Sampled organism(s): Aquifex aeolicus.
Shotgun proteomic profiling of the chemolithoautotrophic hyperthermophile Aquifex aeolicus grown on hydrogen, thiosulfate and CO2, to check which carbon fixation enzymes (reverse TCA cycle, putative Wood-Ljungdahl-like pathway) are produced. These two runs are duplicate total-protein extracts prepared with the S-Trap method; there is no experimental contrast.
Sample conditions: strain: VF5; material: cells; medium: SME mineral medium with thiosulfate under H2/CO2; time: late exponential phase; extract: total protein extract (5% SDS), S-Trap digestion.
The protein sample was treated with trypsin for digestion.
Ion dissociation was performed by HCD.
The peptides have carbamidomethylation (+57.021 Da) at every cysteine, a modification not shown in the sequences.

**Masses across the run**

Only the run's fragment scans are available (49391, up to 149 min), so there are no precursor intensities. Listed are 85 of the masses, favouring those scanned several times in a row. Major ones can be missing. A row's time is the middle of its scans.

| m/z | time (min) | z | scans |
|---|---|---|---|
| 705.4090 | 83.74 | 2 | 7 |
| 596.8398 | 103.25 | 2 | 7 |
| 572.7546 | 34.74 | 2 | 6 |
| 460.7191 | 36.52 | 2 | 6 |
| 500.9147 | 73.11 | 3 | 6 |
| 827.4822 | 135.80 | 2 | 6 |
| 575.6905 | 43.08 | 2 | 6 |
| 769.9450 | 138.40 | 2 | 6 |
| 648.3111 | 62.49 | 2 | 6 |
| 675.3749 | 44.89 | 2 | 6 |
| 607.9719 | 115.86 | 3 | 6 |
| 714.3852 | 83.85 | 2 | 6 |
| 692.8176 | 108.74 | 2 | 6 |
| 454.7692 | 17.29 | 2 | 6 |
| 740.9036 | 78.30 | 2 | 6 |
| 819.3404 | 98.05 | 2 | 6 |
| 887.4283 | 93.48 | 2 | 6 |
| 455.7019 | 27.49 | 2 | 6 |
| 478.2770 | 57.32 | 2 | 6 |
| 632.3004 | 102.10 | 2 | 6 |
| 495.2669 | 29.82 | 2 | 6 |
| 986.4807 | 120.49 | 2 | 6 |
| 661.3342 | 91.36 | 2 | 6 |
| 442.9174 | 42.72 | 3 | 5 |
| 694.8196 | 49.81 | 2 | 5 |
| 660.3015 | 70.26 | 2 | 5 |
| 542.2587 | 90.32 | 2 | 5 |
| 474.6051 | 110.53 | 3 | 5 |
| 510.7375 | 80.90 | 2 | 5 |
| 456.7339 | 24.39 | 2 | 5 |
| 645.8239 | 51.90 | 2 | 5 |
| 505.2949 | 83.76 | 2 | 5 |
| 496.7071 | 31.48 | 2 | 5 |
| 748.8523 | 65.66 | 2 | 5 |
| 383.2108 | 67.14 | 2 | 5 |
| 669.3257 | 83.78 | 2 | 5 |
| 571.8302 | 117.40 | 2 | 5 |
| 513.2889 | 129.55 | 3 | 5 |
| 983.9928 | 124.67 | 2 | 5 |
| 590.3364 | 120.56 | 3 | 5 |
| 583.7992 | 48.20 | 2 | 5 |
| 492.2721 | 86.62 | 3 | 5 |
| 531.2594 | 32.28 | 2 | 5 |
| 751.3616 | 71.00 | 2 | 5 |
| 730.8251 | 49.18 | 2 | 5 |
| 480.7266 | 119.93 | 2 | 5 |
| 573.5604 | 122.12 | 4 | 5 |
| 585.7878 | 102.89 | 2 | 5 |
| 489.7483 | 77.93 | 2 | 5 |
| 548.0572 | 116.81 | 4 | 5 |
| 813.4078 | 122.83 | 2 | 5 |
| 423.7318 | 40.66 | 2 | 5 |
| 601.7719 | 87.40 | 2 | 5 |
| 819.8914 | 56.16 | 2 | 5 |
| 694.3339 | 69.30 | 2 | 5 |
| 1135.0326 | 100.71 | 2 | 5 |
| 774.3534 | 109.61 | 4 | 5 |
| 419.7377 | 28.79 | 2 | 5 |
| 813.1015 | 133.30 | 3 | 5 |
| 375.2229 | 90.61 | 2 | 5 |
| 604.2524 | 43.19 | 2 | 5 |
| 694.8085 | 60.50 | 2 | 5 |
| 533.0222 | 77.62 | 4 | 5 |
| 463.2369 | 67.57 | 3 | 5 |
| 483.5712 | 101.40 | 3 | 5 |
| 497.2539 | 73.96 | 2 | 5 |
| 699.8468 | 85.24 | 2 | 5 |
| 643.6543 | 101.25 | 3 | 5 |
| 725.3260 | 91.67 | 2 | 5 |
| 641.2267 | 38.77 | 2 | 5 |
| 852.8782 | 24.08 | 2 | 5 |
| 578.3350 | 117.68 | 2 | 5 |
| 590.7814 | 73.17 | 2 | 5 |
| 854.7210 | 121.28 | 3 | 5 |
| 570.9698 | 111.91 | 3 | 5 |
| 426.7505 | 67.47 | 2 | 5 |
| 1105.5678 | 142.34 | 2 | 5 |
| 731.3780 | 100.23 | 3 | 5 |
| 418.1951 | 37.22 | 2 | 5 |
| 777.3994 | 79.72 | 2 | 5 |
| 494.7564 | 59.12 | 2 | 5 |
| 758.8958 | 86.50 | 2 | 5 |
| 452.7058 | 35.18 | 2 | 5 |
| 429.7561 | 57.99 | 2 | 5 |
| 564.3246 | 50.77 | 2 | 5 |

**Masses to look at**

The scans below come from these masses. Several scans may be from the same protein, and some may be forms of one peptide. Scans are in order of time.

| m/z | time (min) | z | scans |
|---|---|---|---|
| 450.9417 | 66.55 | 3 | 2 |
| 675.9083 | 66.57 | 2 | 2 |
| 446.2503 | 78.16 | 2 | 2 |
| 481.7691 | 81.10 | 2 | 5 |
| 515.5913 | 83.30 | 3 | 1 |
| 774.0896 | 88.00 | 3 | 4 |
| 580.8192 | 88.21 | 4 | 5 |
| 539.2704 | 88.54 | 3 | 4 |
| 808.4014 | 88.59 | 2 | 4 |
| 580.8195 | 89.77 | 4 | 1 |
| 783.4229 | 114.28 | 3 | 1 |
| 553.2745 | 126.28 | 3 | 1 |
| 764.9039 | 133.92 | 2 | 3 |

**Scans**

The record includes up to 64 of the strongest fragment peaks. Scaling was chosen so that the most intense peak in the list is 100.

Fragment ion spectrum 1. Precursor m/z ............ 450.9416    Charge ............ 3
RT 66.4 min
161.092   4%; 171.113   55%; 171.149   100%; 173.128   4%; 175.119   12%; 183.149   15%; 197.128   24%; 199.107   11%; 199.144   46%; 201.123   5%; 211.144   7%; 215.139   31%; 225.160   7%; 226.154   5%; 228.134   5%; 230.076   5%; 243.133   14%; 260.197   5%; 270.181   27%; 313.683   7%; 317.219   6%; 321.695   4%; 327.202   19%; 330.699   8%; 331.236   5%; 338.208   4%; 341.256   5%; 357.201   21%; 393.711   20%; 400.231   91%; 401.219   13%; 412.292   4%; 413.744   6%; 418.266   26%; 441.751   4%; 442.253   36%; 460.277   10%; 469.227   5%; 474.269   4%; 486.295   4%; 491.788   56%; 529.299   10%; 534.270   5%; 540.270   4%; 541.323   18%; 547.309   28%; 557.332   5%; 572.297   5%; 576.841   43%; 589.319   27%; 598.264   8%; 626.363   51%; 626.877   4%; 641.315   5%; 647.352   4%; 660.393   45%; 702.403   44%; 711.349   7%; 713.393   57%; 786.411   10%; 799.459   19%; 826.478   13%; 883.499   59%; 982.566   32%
Assigned peaks: y1 +R (175.119), y3 +PE (401.219), y5 +PK (626.363), y5++ (313.683), y6 +S (713.393), y6++ (357.201), y7 +I (826.478), y7++ (413.744), y8 +G (883.499), y8++ (442.253), y9 +V (982.566), y9++ (491.788), y10++ +V (541.323), y11++ +A (576.841), b2 +VV (199.144), b3 +A (270.181), a2 (171.149), int VA (171.113), int IS-CO (173.128), int IS (201.123), int PK (226.154), int AVVG (327.202)
Candidate sequences:
- VVAVVGISPKPER (very strong, 99%)
Source protein: CoA-binding domain-containing protein (aq_1869, O67717)

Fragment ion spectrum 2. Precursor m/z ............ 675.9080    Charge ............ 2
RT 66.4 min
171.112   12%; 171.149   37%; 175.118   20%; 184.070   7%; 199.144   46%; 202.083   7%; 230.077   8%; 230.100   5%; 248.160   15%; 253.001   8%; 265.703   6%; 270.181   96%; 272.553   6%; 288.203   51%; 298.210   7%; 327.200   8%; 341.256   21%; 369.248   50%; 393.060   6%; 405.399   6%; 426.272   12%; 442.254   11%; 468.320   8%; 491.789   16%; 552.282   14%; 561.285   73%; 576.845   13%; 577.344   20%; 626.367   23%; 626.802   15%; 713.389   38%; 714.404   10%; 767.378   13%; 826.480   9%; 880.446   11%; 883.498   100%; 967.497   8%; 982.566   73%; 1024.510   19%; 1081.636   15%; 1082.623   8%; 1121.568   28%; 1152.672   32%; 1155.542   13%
The same neutral mass as scan 1, at another charge and at about the same time. Recurring here: scan 1's y5, y6, y7, y8, y8++, y9, y9++ and y11++.
Assigned peaks: y1 +R (175.118), y5 (626.367), y6 +S (713.389), y7 +I (826.480), y8 +G (883.498), y8++ (442.254), y9 +V (982.566), y9++ (491.789), y10 +V (1081.636), y11 +A (1152.672), y11++ (576.845), b2 +VV (199.144), b3 +A (270.181), b4 +V (369.248), b5 +V (468.320), a2 (171.149), a4 (341.256), int VA (171.112), int AVVG (327.200), int ISPK (426.272)
Candidate sequences:
- VVAVVGISPKPER (very strong, 99%)
Source protein: CoA-binding domain-containing protein (aq_1869, O67717)

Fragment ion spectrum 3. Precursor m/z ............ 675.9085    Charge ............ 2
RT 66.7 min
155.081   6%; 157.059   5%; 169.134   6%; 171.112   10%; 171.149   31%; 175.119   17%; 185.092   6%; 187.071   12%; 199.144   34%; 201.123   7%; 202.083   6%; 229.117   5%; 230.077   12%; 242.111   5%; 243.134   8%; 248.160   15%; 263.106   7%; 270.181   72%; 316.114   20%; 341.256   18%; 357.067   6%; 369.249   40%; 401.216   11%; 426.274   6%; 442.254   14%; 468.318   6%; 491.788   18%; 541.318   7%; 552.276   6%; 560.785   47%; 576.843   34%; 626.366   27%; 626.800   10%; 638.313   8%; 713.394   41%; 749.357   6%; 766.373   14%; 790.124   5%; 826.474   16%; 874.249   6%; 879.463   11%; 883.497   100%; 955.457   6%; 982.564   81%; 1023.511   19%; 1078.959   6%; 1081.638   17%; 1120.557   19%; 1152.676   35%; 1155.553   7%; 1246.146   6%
The same neutral mass as scan 1, at another charge and at about the same time. Recurring here: scan 1's y6, y7, y8, y8++, y9, y9++, y10++ and y11++.
Assigned peaks: y1 +R (175.119), y3 +PE (401.216), y5 +PK (626.366), y6 +S (713.394), y7 +I (826.474), y8 +G (883.497), y8++ (442.254), y9 +V (982.564), y9++ (491.788), y10 +V (1081.638), y10++ (541.318), y11 +A (1152.676), y11++ (576.843), b2 +VV (199.144), b3 +A (270.181), b4 +V (369.249), b5 +V (468.318), a2 (171.149), a4 (341.256), int VA (171.112), int SP (185.092), int IS (201.123), int ISPK (426.274)
Candidate sequences:
- VVAVVGISPKPER (very strong, 99%)
Source protein: CoA-binding domain-containing protein (aq_1869, O67717)

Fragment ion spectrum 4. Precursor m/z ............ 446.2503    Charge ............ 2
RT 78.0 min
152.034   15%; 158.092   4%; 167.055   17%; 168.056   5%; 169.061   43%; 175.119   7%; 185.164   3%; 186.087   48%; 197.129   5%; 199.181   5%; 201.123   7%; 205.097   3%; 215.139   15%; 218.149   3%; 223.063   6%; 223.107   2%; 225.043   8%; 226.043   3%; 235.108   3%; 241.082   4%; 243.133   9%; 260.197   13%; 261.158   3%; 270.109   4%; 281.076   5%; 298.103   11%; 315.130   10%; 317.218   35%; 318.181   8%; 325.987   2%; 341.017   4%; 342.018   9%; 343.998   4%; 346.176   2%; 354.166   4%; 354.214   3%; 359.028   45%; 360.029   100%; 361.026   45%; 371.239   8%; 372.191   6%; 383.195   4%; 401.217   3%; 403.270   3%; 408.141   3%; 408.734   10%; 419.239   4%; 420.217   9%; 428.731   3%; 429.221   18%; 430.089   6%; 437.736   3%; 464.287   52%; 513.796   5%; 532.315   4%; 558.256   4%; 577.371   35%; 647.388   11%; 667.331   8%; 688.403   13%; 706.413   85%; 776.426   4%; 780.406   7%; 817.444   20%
Assigned peaks: y2 +IK (260.197), y3 +G (317.218), y4 +F (464.287), y5 +I (577.371), y6 +E (706.413), b2 +GQ (186.087), b3 +E (315.130), y6-H2O (688.403), y7-NH3 (817.444), y7-H2O++ (408.734), b2-NH3 (169.061), b3-NH3 (298.103), b5-NH3 (558.256), a2 (158.092), prec-NH3++ (437.736), int FG (205.097), int EI-CO (215.139), int EI (243.133), int IF (261.158), int IFG (318.181)
Candidate sequences:
- GQEIFGIK (very strong, 99%)
Source protein: CoA-binding domain-containing protein (aq_1869, O67717)

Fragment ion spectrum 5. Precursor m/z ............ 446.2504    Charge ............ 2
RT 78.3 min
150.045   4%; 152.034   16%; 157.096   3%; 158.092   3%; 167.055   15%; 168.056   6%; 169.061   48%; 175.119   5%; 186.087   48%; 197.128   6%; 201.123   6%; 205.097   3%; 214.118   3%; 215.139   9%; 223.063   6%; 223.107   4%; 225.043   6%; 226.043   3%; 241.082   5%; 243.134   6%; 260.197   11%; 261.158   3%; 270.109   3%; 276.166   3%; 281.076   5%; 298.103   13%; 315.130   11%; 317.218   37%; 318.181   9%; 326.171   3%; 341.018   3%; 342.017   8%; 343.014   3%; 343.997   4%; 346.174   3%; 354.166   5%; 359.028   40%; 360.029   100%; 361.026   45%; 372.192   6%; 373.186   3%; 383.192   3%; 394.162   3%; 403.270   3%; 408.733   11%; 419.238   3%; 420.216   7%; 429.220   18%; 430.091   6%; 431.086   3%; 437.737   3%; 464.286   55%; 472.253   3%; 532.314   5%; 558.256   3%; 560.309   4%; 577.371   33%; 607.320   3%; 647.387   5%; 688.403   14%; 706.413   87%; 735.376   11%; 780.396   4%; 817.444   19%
The same precursor as scan 4 and at about the same time. Recurring here: that scan's b2, b3, y2, y3, y4, y5 and y6.
Assigned peaks: y2 +IK (260.197), y3 +G (317.218), y4 +F (464.286), y5 +I (577.371), y6 +E (706.413), b2 +GQ (186.087), b3 +E (315.130), y6-H2O (688.403), y7-NH3 (817.444), y7-H2O++ (408.733), b2-NH3 (169.061), b3-NH3 (298.103), b5-NH3 (558.256), a2 (158.092), prec-NH3++ (437.737), int FG (205.097), int EI-CO (215.139), int EI (243.134), int IF (261.158), int IFG (318.181)
Candidate sequences:
- GQEIFGIK (very strong, 99%)
Source protein: CoA-binding domain-containing protein (aq_1869, O67717)

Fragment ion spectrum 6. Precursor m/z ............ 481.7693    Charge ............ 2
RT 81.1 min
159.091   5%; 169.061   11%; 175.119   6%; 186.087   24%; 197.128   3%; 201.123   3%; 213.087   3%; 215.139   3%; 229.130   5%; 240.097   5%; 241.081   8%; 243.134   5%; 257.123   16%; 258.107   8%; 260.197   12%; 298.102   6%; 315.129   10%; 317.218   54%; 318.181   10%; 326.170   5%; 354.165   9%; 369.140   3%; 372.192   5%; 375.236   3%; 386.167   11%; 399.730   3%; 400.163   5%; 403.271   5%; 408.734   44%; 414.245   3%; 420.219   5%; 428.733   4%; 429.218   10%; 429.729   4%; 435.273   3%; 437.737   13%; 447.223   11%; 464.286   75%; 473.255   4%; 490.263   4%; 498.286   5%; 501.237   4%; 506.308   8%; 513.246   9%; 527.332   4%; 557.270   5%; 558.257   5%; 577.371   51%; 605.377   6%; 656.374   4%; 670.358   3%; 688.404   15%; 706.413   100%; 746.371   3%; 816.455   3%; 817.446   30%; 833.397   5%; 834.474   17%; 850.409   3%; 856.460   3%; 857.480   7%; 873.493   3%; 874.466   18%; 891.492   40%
Compared with scan 5, this peptide measures about 71.04 Da heavier. The peaks in common include scan 5's y2, y3, y4, y5 and y6. Shifted by that mass: scan 5's b2 to 257.123 (b3 here), b3 to 386.167 (b4 here).
Assigned peaks: y2 +IK (260.197), y3 +G (317.218), y4 +F (464.286), y5 +I (577.371), y6 +E (706.413), y7 +Q (834.474), y8 +G (891.492), b3 +AGQ (257.123), b4 +E (386.167), y6-H2O (688.404), y7-H2O (816.455), y7-NH3 (817.446), y7-H2O++ (408.734), y8-NH3 (874.466), y8-NH3++ (437.737), b3-NH3 (240.097), b4-NH3 (369.140), a3 (229.130), prec-NH3++ (473.255), int GQ (186.087), int EI-CO (215.139), int EI (243.134), int QE (258.107), int GQE (315.129), int IFG (318.181), int EIFG (447.223)
Candidate sequences:
- AGQEIFGIK (very strong, 99%)
Source protein: CoA-binding domain-containing protein (aq_1869, O67717)

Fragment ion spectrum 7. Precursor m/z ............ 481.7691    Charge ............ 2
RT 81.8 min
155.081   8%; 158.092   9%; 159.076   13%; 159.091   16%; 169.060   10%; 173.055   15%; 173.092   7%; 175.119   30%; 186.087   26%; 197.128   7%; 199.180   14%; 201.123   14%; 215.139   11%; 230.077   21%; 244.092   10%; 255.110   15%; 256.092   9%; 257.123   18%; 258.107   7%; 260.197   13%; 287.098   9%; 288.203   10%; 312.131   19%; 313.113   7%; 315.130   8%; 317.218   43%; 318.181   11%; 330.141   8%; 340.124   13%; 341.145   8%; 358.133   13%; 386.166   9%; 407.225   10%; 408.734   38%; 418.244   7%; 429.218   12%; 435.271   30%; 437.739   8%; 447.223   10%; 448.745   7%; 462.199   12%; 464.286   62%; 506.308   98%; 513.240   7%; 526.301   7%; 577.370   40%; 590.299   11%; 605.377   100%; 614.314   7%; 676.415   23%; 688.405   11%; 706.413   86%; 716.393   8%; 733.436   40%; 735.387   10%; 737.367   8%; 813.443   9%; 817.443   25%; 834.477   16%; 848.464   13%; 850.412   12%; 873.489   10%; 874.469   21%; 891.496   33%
Same precursor as scan 6. The peaks in common include scan 6's b4, y2, y3, y4, y5, y6, y7 and y8.
Assigned peaks: y2 +IK (260.197), y3 +G (317.218), y4 +F (464.286), y5 +I (577.370), y6 +E (706.413), y7 +Q (834.477), y8 +G (891.496), b3 +AGQ (257.123), b4 +E (386.166), y6-H2O (688.405), y7-NH3 (817.443), y7-H2O++ (408.734), y8-H2O (873.489), y8-NH3 (874.469), y8-NH3++ (437.739), int GQE (315.130), int IFG (318.181), int EIFG (447.223)
Candidate sequences:
- AGQEIFGIK (very strong, 99%)
Source protein: CoA-binding domain-containing protein (aq_1869, O67717)

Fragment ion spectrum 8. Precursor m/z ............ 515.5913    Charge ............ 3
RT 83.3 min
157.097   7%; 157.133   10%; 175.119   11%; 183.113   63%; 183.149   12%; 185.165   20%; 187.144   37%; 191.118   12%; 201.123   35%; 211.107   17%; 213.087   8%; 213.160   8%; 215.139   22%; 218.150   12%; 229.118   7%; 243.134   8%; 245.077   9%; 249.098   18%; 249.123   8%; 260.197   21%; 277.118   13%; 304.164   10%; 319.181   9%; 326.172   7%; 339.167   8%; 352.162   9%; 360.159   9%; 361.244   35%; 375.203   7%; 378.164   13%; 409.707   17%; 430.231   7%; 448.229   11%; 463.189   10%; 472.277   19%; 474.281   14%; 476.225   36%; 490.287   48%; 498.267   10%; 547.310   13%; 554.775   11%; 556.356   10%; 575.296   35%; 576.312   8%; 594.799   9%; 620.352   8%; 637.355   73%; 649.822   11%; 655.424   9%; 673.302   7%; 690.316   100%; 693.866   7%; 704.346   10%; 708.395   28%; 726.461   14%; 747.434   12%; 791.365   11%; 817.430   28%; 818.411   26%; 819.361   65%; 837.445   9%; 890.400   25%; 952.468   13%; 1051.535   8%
Assigned peaks: y2 +LK (260.197), y3 +T (361.244), y4 +E (490.287), y5 +F (637.355), y5++ (319.181), y6 +A (708.395), y8 +DE (952.468), y9 +V (1051.535), y10++ +H (594.799), b2 +EV (229.118), y4-H2O (472.277), y11-H2O++ (649.822), b2-H2O (211.107), b3-H2O (339.167), b4-H2O (476.225), b5-H2O (575.296), b6-H2O (690.316), b7-H2O (819.361), b8-H2O (890.400), a2 (201.123), int TL-CO (187.144), int TL (215.139), int DE (245.077), int FE-CO (249.123), int FE (277.118), int HVD (352.162), int FET (378.164)
Candidate sequences:
- EVQHVDEAFETLK (very strong, 99%)
Source protein: CoA-binding domain-containing protein (aq_1869, O67717)

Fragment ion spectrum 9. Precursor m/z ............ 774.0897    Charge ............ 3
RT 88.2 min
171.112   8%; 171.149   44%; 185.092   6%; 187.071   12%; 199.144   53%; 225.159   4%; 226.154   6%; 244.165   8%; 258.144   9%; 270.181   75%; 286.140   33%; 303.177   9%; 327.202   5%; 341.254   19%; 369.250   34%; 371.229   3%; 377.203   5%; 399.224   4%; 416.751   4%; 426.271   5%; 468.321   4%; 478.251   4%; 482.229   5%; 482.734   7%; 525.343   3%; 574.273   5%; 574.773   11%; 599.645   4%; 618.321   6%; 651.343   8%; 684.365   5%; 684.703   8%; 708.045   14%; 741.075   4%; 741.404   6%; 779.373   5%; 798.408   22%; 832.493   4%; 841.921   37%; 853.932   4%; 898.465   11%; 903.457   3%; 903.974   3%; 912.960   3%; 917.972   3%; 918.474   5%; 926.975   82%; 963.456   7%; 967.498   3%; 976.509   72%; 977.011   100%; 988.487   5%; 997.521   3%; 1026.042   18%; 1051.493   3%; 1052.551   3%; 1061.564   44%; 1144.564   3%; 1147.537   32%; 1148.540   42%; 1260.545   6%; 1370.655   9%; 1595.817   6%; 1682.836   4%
Against scan 1, the neutral mass is about 969.44 Da heavier. Shared peaks include scan 1's b2 and b3. Moved by the same mass, divided by the ion's charge: scan 1's y1 to 1144.564 (y9 here), y3 to 1370.655 (y11 here), y5 to 1595.817 (y13 here), y5++ to 798.408 (y13++ here), y6 to 1682.836 (y14 here).
Assigned peaks: y3 +TEK (377.203), y4 +T (478.251), y9 (1144.564), y11 +PE (1370.655), y13 +PK (1595.817), y13++ (798.408), y14 +S (1682.836), y14++ (841.921), y15++ +I (898.465), y16++ +G (926.975), y17++ +V (976.509), y18++ +V (1026.042), y18+++ (684.365), y19++ +A (1061.564), y19+++ (708.045), b2 +VV (199.144), b3 +A (270.181), b4 +V (369.250), b5 +V (468.321), b6 +G (525.343), y2-H2O (258.144), y16-H2O++ (917.972), y17-H2O++ (967.498), y19-H2O++ (1052.551), a2 (171.149), a4 (341.254), int VA (171.112), int SP (185.092), int PK (226.154), int AVVG (327.202), int ISPK (426.271), y18+++ 13C (684.703), y16-H2O++ 13C (918.474), y17++ 13C (977.011)
Candidate sequences:
- VVAVVGISPKPERPSYYTTEK (very strong, 99%)
Source protein: CoA-binding domain-containing protein (aq_1869, O67717)

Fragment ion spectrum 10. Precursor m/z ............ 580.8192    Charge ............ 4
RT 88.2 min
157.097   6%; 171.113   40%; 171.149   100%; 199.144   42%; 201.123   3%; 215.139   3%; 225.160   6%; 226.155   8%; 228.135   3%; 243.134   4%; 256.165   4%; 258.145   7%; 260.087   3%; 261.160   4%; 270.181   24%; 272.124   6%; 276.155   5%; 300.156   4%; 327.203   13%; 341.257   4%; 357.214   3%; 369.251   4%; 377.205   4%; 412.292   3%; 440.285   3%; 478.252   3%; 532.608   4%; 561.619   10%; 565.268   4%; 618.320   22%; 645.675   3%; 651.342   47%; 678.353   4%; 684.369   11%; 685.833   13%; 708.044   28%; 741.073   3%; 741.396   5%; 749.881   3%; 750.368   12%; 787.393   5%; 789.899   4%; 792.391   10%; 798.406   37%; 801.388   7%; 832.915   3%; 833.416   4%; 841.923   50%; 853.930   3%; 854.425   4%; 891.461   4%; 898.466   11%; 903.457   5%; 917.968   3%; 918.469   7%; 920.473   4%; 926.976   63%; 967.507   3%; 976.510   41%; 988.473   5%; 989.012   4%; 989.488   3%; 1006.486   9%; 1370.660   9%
The same neutral mass as scan 9, in a different charge state and at about the same time. Recurring here: that scan's y11, y13++, y14++, y15++, y16++, y17++, y18+++ and y19+++.
Assigned peaks: y2 +EK (276.155), y3 +T (377.205), y4 +T (478.252), y11 (1370.660), y11++ (685.833), y12++ +K (749.881), y13++ +P (798.406), y13+++ (532.608), y14++ +S (841.923), y14+++ (561.619), y15++ +I (898.466), y16++ +G (926.976), y16+++ (618.320), y17++ +V (976.510), y17+++ (651.342), y18+++ +V (684.369), y19+++ +A (708.044), y20+++ +V (741.073), b2 +VV (199.144), b3 +A (270.181), b4 +V (369.251), y2-H2O (258.145), y13-NH3++ (789.899), y14-H2O++ (832.915), y14-NH3++ (833.416), y16-H2O++ (917.968), y16-NH3++ (918.469), y17-H2O++ (967.507), a2 (171.149), a4 (341.257), int VG (157.097), int VA (171.113), int IS (201.123), int PK (226.155), int VVG (256.165), int AVVG (327.203), int VGIS (357.214)
Candidate sequences:
- VVAVVGISPKPERPSYYTTEK (very strong, 99%)
Source protein: CoA-binding domain-containing protein (aq_1869, O67717)

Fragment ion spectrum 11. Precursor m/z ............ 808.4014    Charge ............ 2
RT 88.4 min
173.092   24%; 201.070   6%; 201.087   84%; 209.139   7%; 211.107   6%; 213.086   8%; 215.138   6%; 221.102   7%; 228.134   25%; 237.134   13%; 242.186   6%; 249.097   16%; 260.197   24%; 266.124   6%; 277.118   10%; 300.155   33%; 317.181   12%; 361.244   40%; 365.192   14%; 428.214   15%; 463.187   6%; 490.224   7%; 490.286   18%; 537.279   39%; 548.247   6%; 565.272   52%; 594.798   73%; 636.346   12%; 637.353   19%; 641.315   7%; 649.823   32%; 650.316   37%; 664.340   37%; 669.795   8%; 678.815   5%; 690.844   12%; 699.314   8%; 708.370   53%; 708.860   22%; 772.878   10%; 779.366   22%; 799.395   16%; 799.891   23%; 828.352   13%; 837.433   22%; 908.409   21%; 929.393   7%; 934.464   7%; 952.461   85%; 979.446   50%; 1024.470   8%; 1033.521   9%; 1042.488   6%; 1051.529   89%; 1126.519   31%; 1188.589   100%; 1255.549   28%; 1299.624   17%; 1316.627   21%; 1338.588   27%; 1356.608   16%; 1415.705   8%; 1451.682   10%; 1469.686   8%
Compared with scan 8, this peptide measures about 71.04 Da heavier. Recurring here: scan 8's y2, y3, y4, y5, y8, y9 and y10++. Shifted by that mass: that scan's b2 to 300.155 (b3 here).
Assigned peaks: y2 +LK (260.197), y3 +T (361.244), y4 +E (490.286), y5 +F (637.353), y7 +EA (837.433), y8 +D (952.461), y9 +V (1051.529), y10 +H (1188.589), y10++ (594.798), y12 +VQ (1415.705), y13++ +E (772.878), b2 +AE (201.087), b3 +V (300.155), b4 +Q (428.214), b5 +H (565.272), b6 +V (664.340), b7 +D (779.366), b8 +E (908.409), b9 +A (979.446), b9++ (490.224), b10 +F (1126.519), b11 +E (1255.549), b12 +T (1356.608), b13 +L (1469.686), y2-H2O (242.186), y9-H2O (1033.521), y11-NH3 (1299.624), y11-H2O++ (649.823), y11-NH3++ (650.316), b5-NH3 (548.247), b12-H2O (1338.588), b12-H2O++ (669.795), b13-H2O (1451.682), a2 (173.092), a5 (537.279), a6 (636.346), prec-H2O++ (799.395), prec-NH3++ (799.891), int HV-CO (209.139), int TL (215.138), int VQ (228.134), int HV (237.134), int QH (266.124), int FE (277.118), int VQH (365.192)
Candidate sequences:
- AEVQHVDEAFETLK (very strong, 99%)
Source protein: CoA-binding domain-containing protein (aq_1869, O67717)

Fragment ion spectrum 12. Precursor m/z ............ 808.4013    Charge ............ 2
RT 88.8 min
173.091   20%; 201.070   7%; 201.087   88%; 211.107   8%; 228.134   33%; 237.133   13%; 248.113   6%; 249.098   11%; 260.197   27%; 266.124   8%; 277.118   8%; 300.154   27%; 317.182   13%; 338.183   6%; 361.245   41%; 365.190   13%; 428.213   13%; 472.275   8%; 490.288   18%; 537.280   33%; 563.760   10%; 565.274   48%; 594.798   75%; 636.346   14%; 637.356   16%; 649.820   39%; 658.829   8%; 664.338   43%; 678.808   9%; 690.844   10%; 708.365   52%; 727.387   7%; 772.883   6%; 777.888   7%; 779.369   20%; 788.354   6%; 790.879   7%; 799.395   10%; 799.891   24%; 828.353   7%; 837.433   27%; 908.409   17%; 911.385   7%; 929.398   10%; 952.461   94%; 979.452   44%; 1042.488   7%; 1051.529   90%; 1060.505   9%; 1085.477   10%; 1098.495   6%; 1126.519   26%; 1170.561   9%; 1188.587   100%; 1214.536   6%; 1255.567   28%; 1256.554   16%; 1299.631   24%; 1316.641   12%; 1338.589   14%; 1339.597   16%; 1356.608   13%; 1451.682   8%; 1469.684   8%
Same precursor as scan 11 and at about the same time. Recurring here: scan 11's y4, y5, y7, y8, y9, y10, y10++ and y13++.
Assigned peaks: y2 +LK (260.197), y3 +T (361.245), y4 +E (490.288), y5 +F (637.356), y7 +EA (837.433), y8 +D (952.461), y9 +V (1051.529), y10 +H (1188.587), y10++ (594.798), y11 +Q (1316.641), y11++ (658.829), y12++ +V (708.365), y13++ +E (772.883), b2 +AE (201.087), b3 +V (300.154), b4 +Q (428.213), b5 +H (565.274), b6 +V (664.338), b7 +D (779.369), b8 +E (908.409), b9 +A (979.452), b10 +F (1126.519), b10++ (563.760), b11 +E (1255.567), b12 +T (1356.608), b12++ (678.808), b13 +L (1469.684), y4-H2O (472.275), y11-NH3 (1299.631), y11-H2O++ (649.820), b12-H2O (1338.589), b12-NH3 (1339.597), b13-H2O (1451.682), a2 (173.091), a5 (537.280), a6 (636.346), prec-H2O++ (799.395), prec-NH3++ (799.891), int VQ (228.134), int HV (237.133), int QH (266.124), int FE (277.118), int VQH (365.190)
Candidate sequences:
- AEVQHVDEAFETLK (very strong, 99%)
Source protein: CoA-binding domain-containing protein (aq_1869, O67717)

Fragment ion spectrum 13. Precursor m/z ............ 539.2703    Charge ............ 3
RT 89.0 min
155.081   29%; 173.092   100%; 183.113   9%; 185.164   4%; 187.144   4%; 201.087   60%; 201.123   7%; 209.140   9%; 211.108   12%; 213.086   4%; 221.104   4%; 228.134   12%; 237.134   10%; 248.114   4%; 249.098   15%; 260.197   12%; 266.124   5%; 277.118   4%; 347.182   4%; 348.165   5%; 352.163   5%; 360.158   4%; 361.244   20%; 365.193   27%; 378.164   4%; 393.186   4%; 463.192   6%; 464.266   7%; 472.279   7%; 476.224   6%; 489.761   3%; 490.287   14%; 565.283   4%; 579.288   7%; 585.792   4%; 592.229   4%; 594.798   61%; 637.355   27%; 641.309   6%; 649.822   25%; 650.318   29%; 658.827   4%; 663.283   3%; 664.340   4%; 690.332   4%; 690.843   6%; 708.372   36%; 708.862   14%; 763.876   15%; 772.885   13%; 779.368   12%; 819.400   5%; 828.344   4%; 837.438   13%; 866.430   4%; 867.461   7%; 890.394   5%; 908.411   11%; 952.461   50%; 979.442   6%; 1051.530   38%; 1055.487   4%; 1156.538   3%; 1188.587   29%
Same neutral mass as scan 11, in a different charge state. Shared peaks include scan 11's y4, y5, y7, y8, y9, y10, y10++ and y13++.
Assigned peaks: y2 +LK (260.197), y3 +T (361.244), y4 +E (490.287), y5 +F (637.355), y7 +EA (837.438), y8 +D (952.461), y9 +V (1051.530), y10 +H (1188.587), y10++ (594.798), y11++ +Q (658.827), y13++ +EV (772.885), b2 +AE (201.087), b6 (664.340), b7 +D (779.368), b8 +E (908.411), b9 +A (979.442), y4-H2O (472.279), y4-NH3++ (237.134), y10-H2O++ (585.792), y11-H2O++ (649.822), y11-NH3++ (650.318), y13-H2O++ (763.876), b8-H2O (890.394), a2 (173.092), int VQ (228.134), int QH (266.124), int FE (277.118), int HVD (352.163), int FET-H2O (360.158), int VQH (365.193), int FET (378.164)
Candidate sequences:
- AEVQHVDEAFETLK (very strong, 99%)
Source protein: CoA-binding domain-containing protein (aq_1869, O67717)

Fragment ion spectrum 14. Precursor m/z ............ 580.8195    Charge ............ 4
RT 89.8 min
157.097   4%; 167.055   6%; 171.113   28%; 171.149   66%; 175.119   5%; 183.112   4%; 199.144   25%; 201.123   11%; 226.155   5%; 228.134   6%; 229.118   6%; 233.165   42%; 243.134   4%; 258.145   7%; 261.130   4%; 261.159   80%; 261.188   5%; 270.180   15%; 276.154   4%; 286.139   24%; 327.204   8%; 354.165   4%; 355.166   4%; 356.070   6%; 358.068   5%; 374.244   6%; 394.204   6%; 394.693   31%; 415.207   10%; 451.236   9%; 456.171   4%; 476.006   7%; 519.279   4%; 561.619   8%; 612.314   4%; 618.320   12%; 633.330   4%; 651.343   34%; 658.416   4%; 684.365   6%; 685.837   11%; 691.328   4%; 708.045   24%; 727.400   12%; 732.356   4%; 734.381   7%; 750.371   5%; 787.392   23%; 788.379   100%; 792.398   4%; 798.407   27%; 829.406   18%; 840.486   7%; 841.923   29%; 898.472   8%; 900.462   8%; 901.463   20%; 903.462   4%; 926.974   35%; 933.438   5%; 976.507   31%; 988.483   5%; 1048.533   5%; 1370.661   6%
Same precursor as scan 10, but 2 min later. The peaks in common include that scan's y14+++, y15++, y16++, y16+++, y17++, y17+++, y18+++ and y19+++.
Assigned peaks: y2 +EK (276.154), y11 (1370.661), y11++ (685.837), y13++ +PK (798.407), y14++ +S (841.923), y14+++ (561.619), y15++ +I (898.472), y16++ +G (926.974), y16+++ (618.320), y17++ +V (976.507), y17+++ (651.343), y18+++ +V (684.365), y19+++ +A (708.045), b2 +VV (199.144), b3 +A (270.180), b16++ (840.486), y2-H2O (258.145), a2 (171.149), int AVVG (327.204)
Candidate sequences:
- VVAVVGISPKPERPSYYTTEK (very strong, 99%)
Source protein: CoA-binding domain-containing protein (aq_1869, O67717)

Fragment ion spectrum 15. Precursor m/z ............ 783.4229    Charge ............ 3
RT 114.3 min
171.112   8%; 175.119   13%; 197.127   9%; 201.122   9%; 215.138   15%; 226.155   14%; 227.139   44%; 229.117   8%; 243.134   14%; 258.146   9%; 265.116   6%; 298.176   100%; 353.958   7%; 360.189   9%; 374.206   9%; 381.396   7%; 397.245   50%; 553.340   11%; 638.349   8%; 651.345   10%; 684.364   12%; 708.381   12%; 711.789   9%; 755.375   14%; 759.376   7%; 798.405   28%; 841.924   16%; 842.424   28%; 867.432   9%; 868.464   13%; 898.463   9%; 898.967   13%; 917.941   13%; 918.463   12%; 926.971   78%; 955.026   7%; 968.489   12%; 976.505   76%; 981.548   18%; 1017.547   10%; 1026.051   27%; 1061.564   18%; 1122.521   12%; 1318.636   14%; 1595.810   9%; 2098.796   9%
Assigned peaks: y13 (1595.810), y13++ (798.405), y14++ +S (841.924), y15++ +I (898.463), y16++ +G (926.971), y17++ +V (976.505), y18++ +V (1026.051), y18+++ (684.364), y19++ +A (1061.564), b2 +(+27.99)-VV (227.139), b3 +A (298.176), b4 +V (397.245), b6 +VG (553.340), y2-H2O (258.146), y16-NH3++ (918.463), int VA (171.112), int IS (201.122), int PK (226.155), int YT (265.116), y14++ 13C (842.424), y15++ 13C (898.967)
Candidate sequences:
- (+27.99)-VVAVVGISPKPERPSYYTTEK (very weak, 35%)
Source protein: CoA-binding domain-containing protein (aq_1869, O67717), if the peptide is right

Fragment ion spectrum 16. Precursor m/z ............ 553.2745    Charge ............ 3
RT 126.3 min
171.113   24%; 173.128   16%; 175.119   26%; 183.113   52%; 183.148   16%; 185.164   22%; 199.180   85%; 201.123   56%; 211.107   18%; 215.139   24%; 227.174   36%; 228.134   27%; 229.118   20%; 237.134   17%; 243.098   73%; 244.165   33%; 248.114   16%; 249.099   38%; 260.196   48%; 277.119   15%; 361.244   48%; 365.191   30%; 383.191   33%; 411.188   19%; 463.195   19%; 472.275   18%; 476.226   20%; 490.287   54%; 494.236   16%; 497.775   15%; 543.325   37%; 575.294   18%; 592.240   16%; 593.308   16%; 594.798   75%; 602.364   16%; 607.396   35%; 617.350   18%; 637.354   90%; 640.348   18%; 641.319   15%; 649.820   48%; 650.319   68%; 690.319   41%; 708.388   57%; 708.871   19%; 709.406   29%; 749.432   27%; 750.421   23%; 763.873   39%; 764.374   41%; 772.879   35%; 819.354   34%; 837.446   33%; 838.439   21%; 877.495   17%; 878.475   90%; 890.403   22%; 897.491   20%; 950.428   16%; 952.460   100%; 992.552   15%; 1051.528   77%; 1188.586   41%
Compared with scan 13, this peptide measures about 42.01 Da heavier. Recurring here: scan 13's y3, y4, y5, y8, y9, y10, y10++ and y13++. Moved by the same mass: scan 13's b2 to 243.098, b8 to 950.428.
Assigned peaks: y2 +LK (260.196), y3 +T (361.244), y4 +E (490.287), y5 +F (637.354), y6 +A (708.388), y8 +DE (952.460), y9 +V (1051.528), y10 +H (1188.586), y10++ (594.798), y13++ +EVQ (772.879), b2 +(+42.01)-AE (243.098), b7++ (411.188), b8 +E (950.428), y4-H2O (472.275), y4-NH3++ (237.134), y11-H2O++ (649.820), y11-NH3++ (650.319), y13-H2O++ (763.873), y13-NH3++ (764.374), int EV-CO (201.123), int EV-H2O (211.107), int TL (215.139), int VQ (228.134), int EV (229.118), int FE (277.119), int VQH (365.191), int EVQH (494.236)
Candidate sequences:
- (+42.01)-AEVQHVDEAFETLK (very strong, 99%)
Source protein: CoA-binding domain-containing protein (aq_1869, O67717)

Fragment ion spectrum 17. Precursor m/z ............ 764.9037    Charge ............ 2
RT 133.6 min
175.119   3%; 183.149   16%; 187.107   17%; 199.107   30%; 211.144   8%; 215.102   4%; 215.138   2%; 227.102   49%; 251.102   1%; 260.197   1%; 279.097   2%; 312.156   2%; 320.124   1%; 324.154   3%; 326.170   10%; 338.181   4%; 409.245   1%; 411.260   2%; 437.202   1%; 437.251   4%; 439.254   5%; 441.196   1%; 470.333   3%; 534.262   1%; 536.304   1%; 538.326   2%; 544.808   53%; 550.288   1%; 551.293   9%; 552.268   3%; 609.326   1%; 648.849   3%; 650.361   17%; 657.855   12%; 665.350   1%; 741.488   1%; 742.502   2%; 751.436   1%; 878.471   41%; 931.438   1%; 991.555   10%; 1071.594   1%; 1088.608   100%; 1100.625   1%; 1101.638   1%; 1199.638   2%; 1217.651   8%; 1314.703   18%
Assigned peaks: y1 +R (175.119), y2 +Y (338.181), y3 +V (437.251), y4 +N (551.293), y5 +V (650.361), y7 +DI (878.471), y8 +I (991.555), y9 +P (1088.608), y9++ (544.808), y10 +E (1217.651), y10++ (609.326), y11 +P (1314.703), y11++ (657.855), b2 +DV (215.102), b3 +P (312.156), b4 +E (441.196), y4-NH3 (534.262), y10-H2O (1199.638), y11-H2O++ (648.849), a2 (187.107), int PI-CO (183.149), int PE-CO (199.107), int PI (211.144), int PE (227.102), int PEP (324.154), int VPE (326.170), int PIDI (439.254), int PIDIV (538.326), int PEPID (552.268), int PEPIDI (665.350)
Candidate sequences:
- DVPEPIDIVNVYR (very strong, 99%)
Source protein: CoA-binding domain-containing protein (aq_1869, O67717)

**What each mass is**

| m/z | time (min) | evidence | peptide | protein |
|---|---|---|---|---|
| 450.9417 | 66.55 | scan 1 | VVAVVGISPKPER | CoA-binding domain-containing protein (O67717) |
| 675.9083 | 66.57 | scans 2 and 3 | VVAVVGISPKPER | CoA-binding domain-containing protein (O67717) |
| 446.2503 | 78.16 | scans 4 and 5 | GQEIFGIK | CoA-binding domain-containing protein (O67717) |
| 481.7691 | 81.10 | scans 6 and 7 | AGQEIFGIK | CoA-binding domain-containing protein (O67717) |
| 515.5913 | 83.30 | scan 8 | EVQHVDEAFETLK | CoA-binding domain-containing protein (O67717) |
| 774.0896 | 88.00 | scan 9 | VVAVVGISPKPERPSYYTTEK | CoA-binding domain-containing protein (O67717) |
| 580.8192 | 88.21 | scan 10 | VVAVVGISPKPERPSYYTTEK | CoA-binding domain-containing protein (O67717) |
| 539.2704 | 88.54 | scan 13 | AEVQHVDEAFETLK | CoA-binding domain-containing protein (O67717) |
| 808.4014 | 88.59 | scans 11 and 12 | AEVQHVDEAFETLK | CoA-binding domain-containing protein (O67717) |
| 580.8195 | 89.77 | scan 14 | VVAVVGISPKPERPSYYTTEK | CoA-binding domain-containing protein (O67717) |
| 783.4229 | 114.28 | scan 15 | (+27.99)-VVAVVGISPKPERPSYYTTEK (only a guess) | CoA-binding domain-containing protein (O67717), if the peptide is right |
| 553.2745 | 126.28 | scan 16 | (+42.01)-AEVQHVDEAFETLK | CoA-binding domain-containing protein (O67717) |
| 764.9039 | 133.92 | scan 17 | DVPEPIDIVNVYR | CoA-binding domain-containing protein (O67717) |

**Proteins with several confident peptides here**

- Scans 1, 2, 3, 4, 5, 6, 7, 8, 9, 10, 11, 12, 13, 14, 16 and 17: 7 peptides of CoA-binding domain-containing protein (aq_1869, O67717). These scans cover residues 2-15, 19-39, 56-64 and 71-83 of its 137 residues. Scan 15 may belong here too.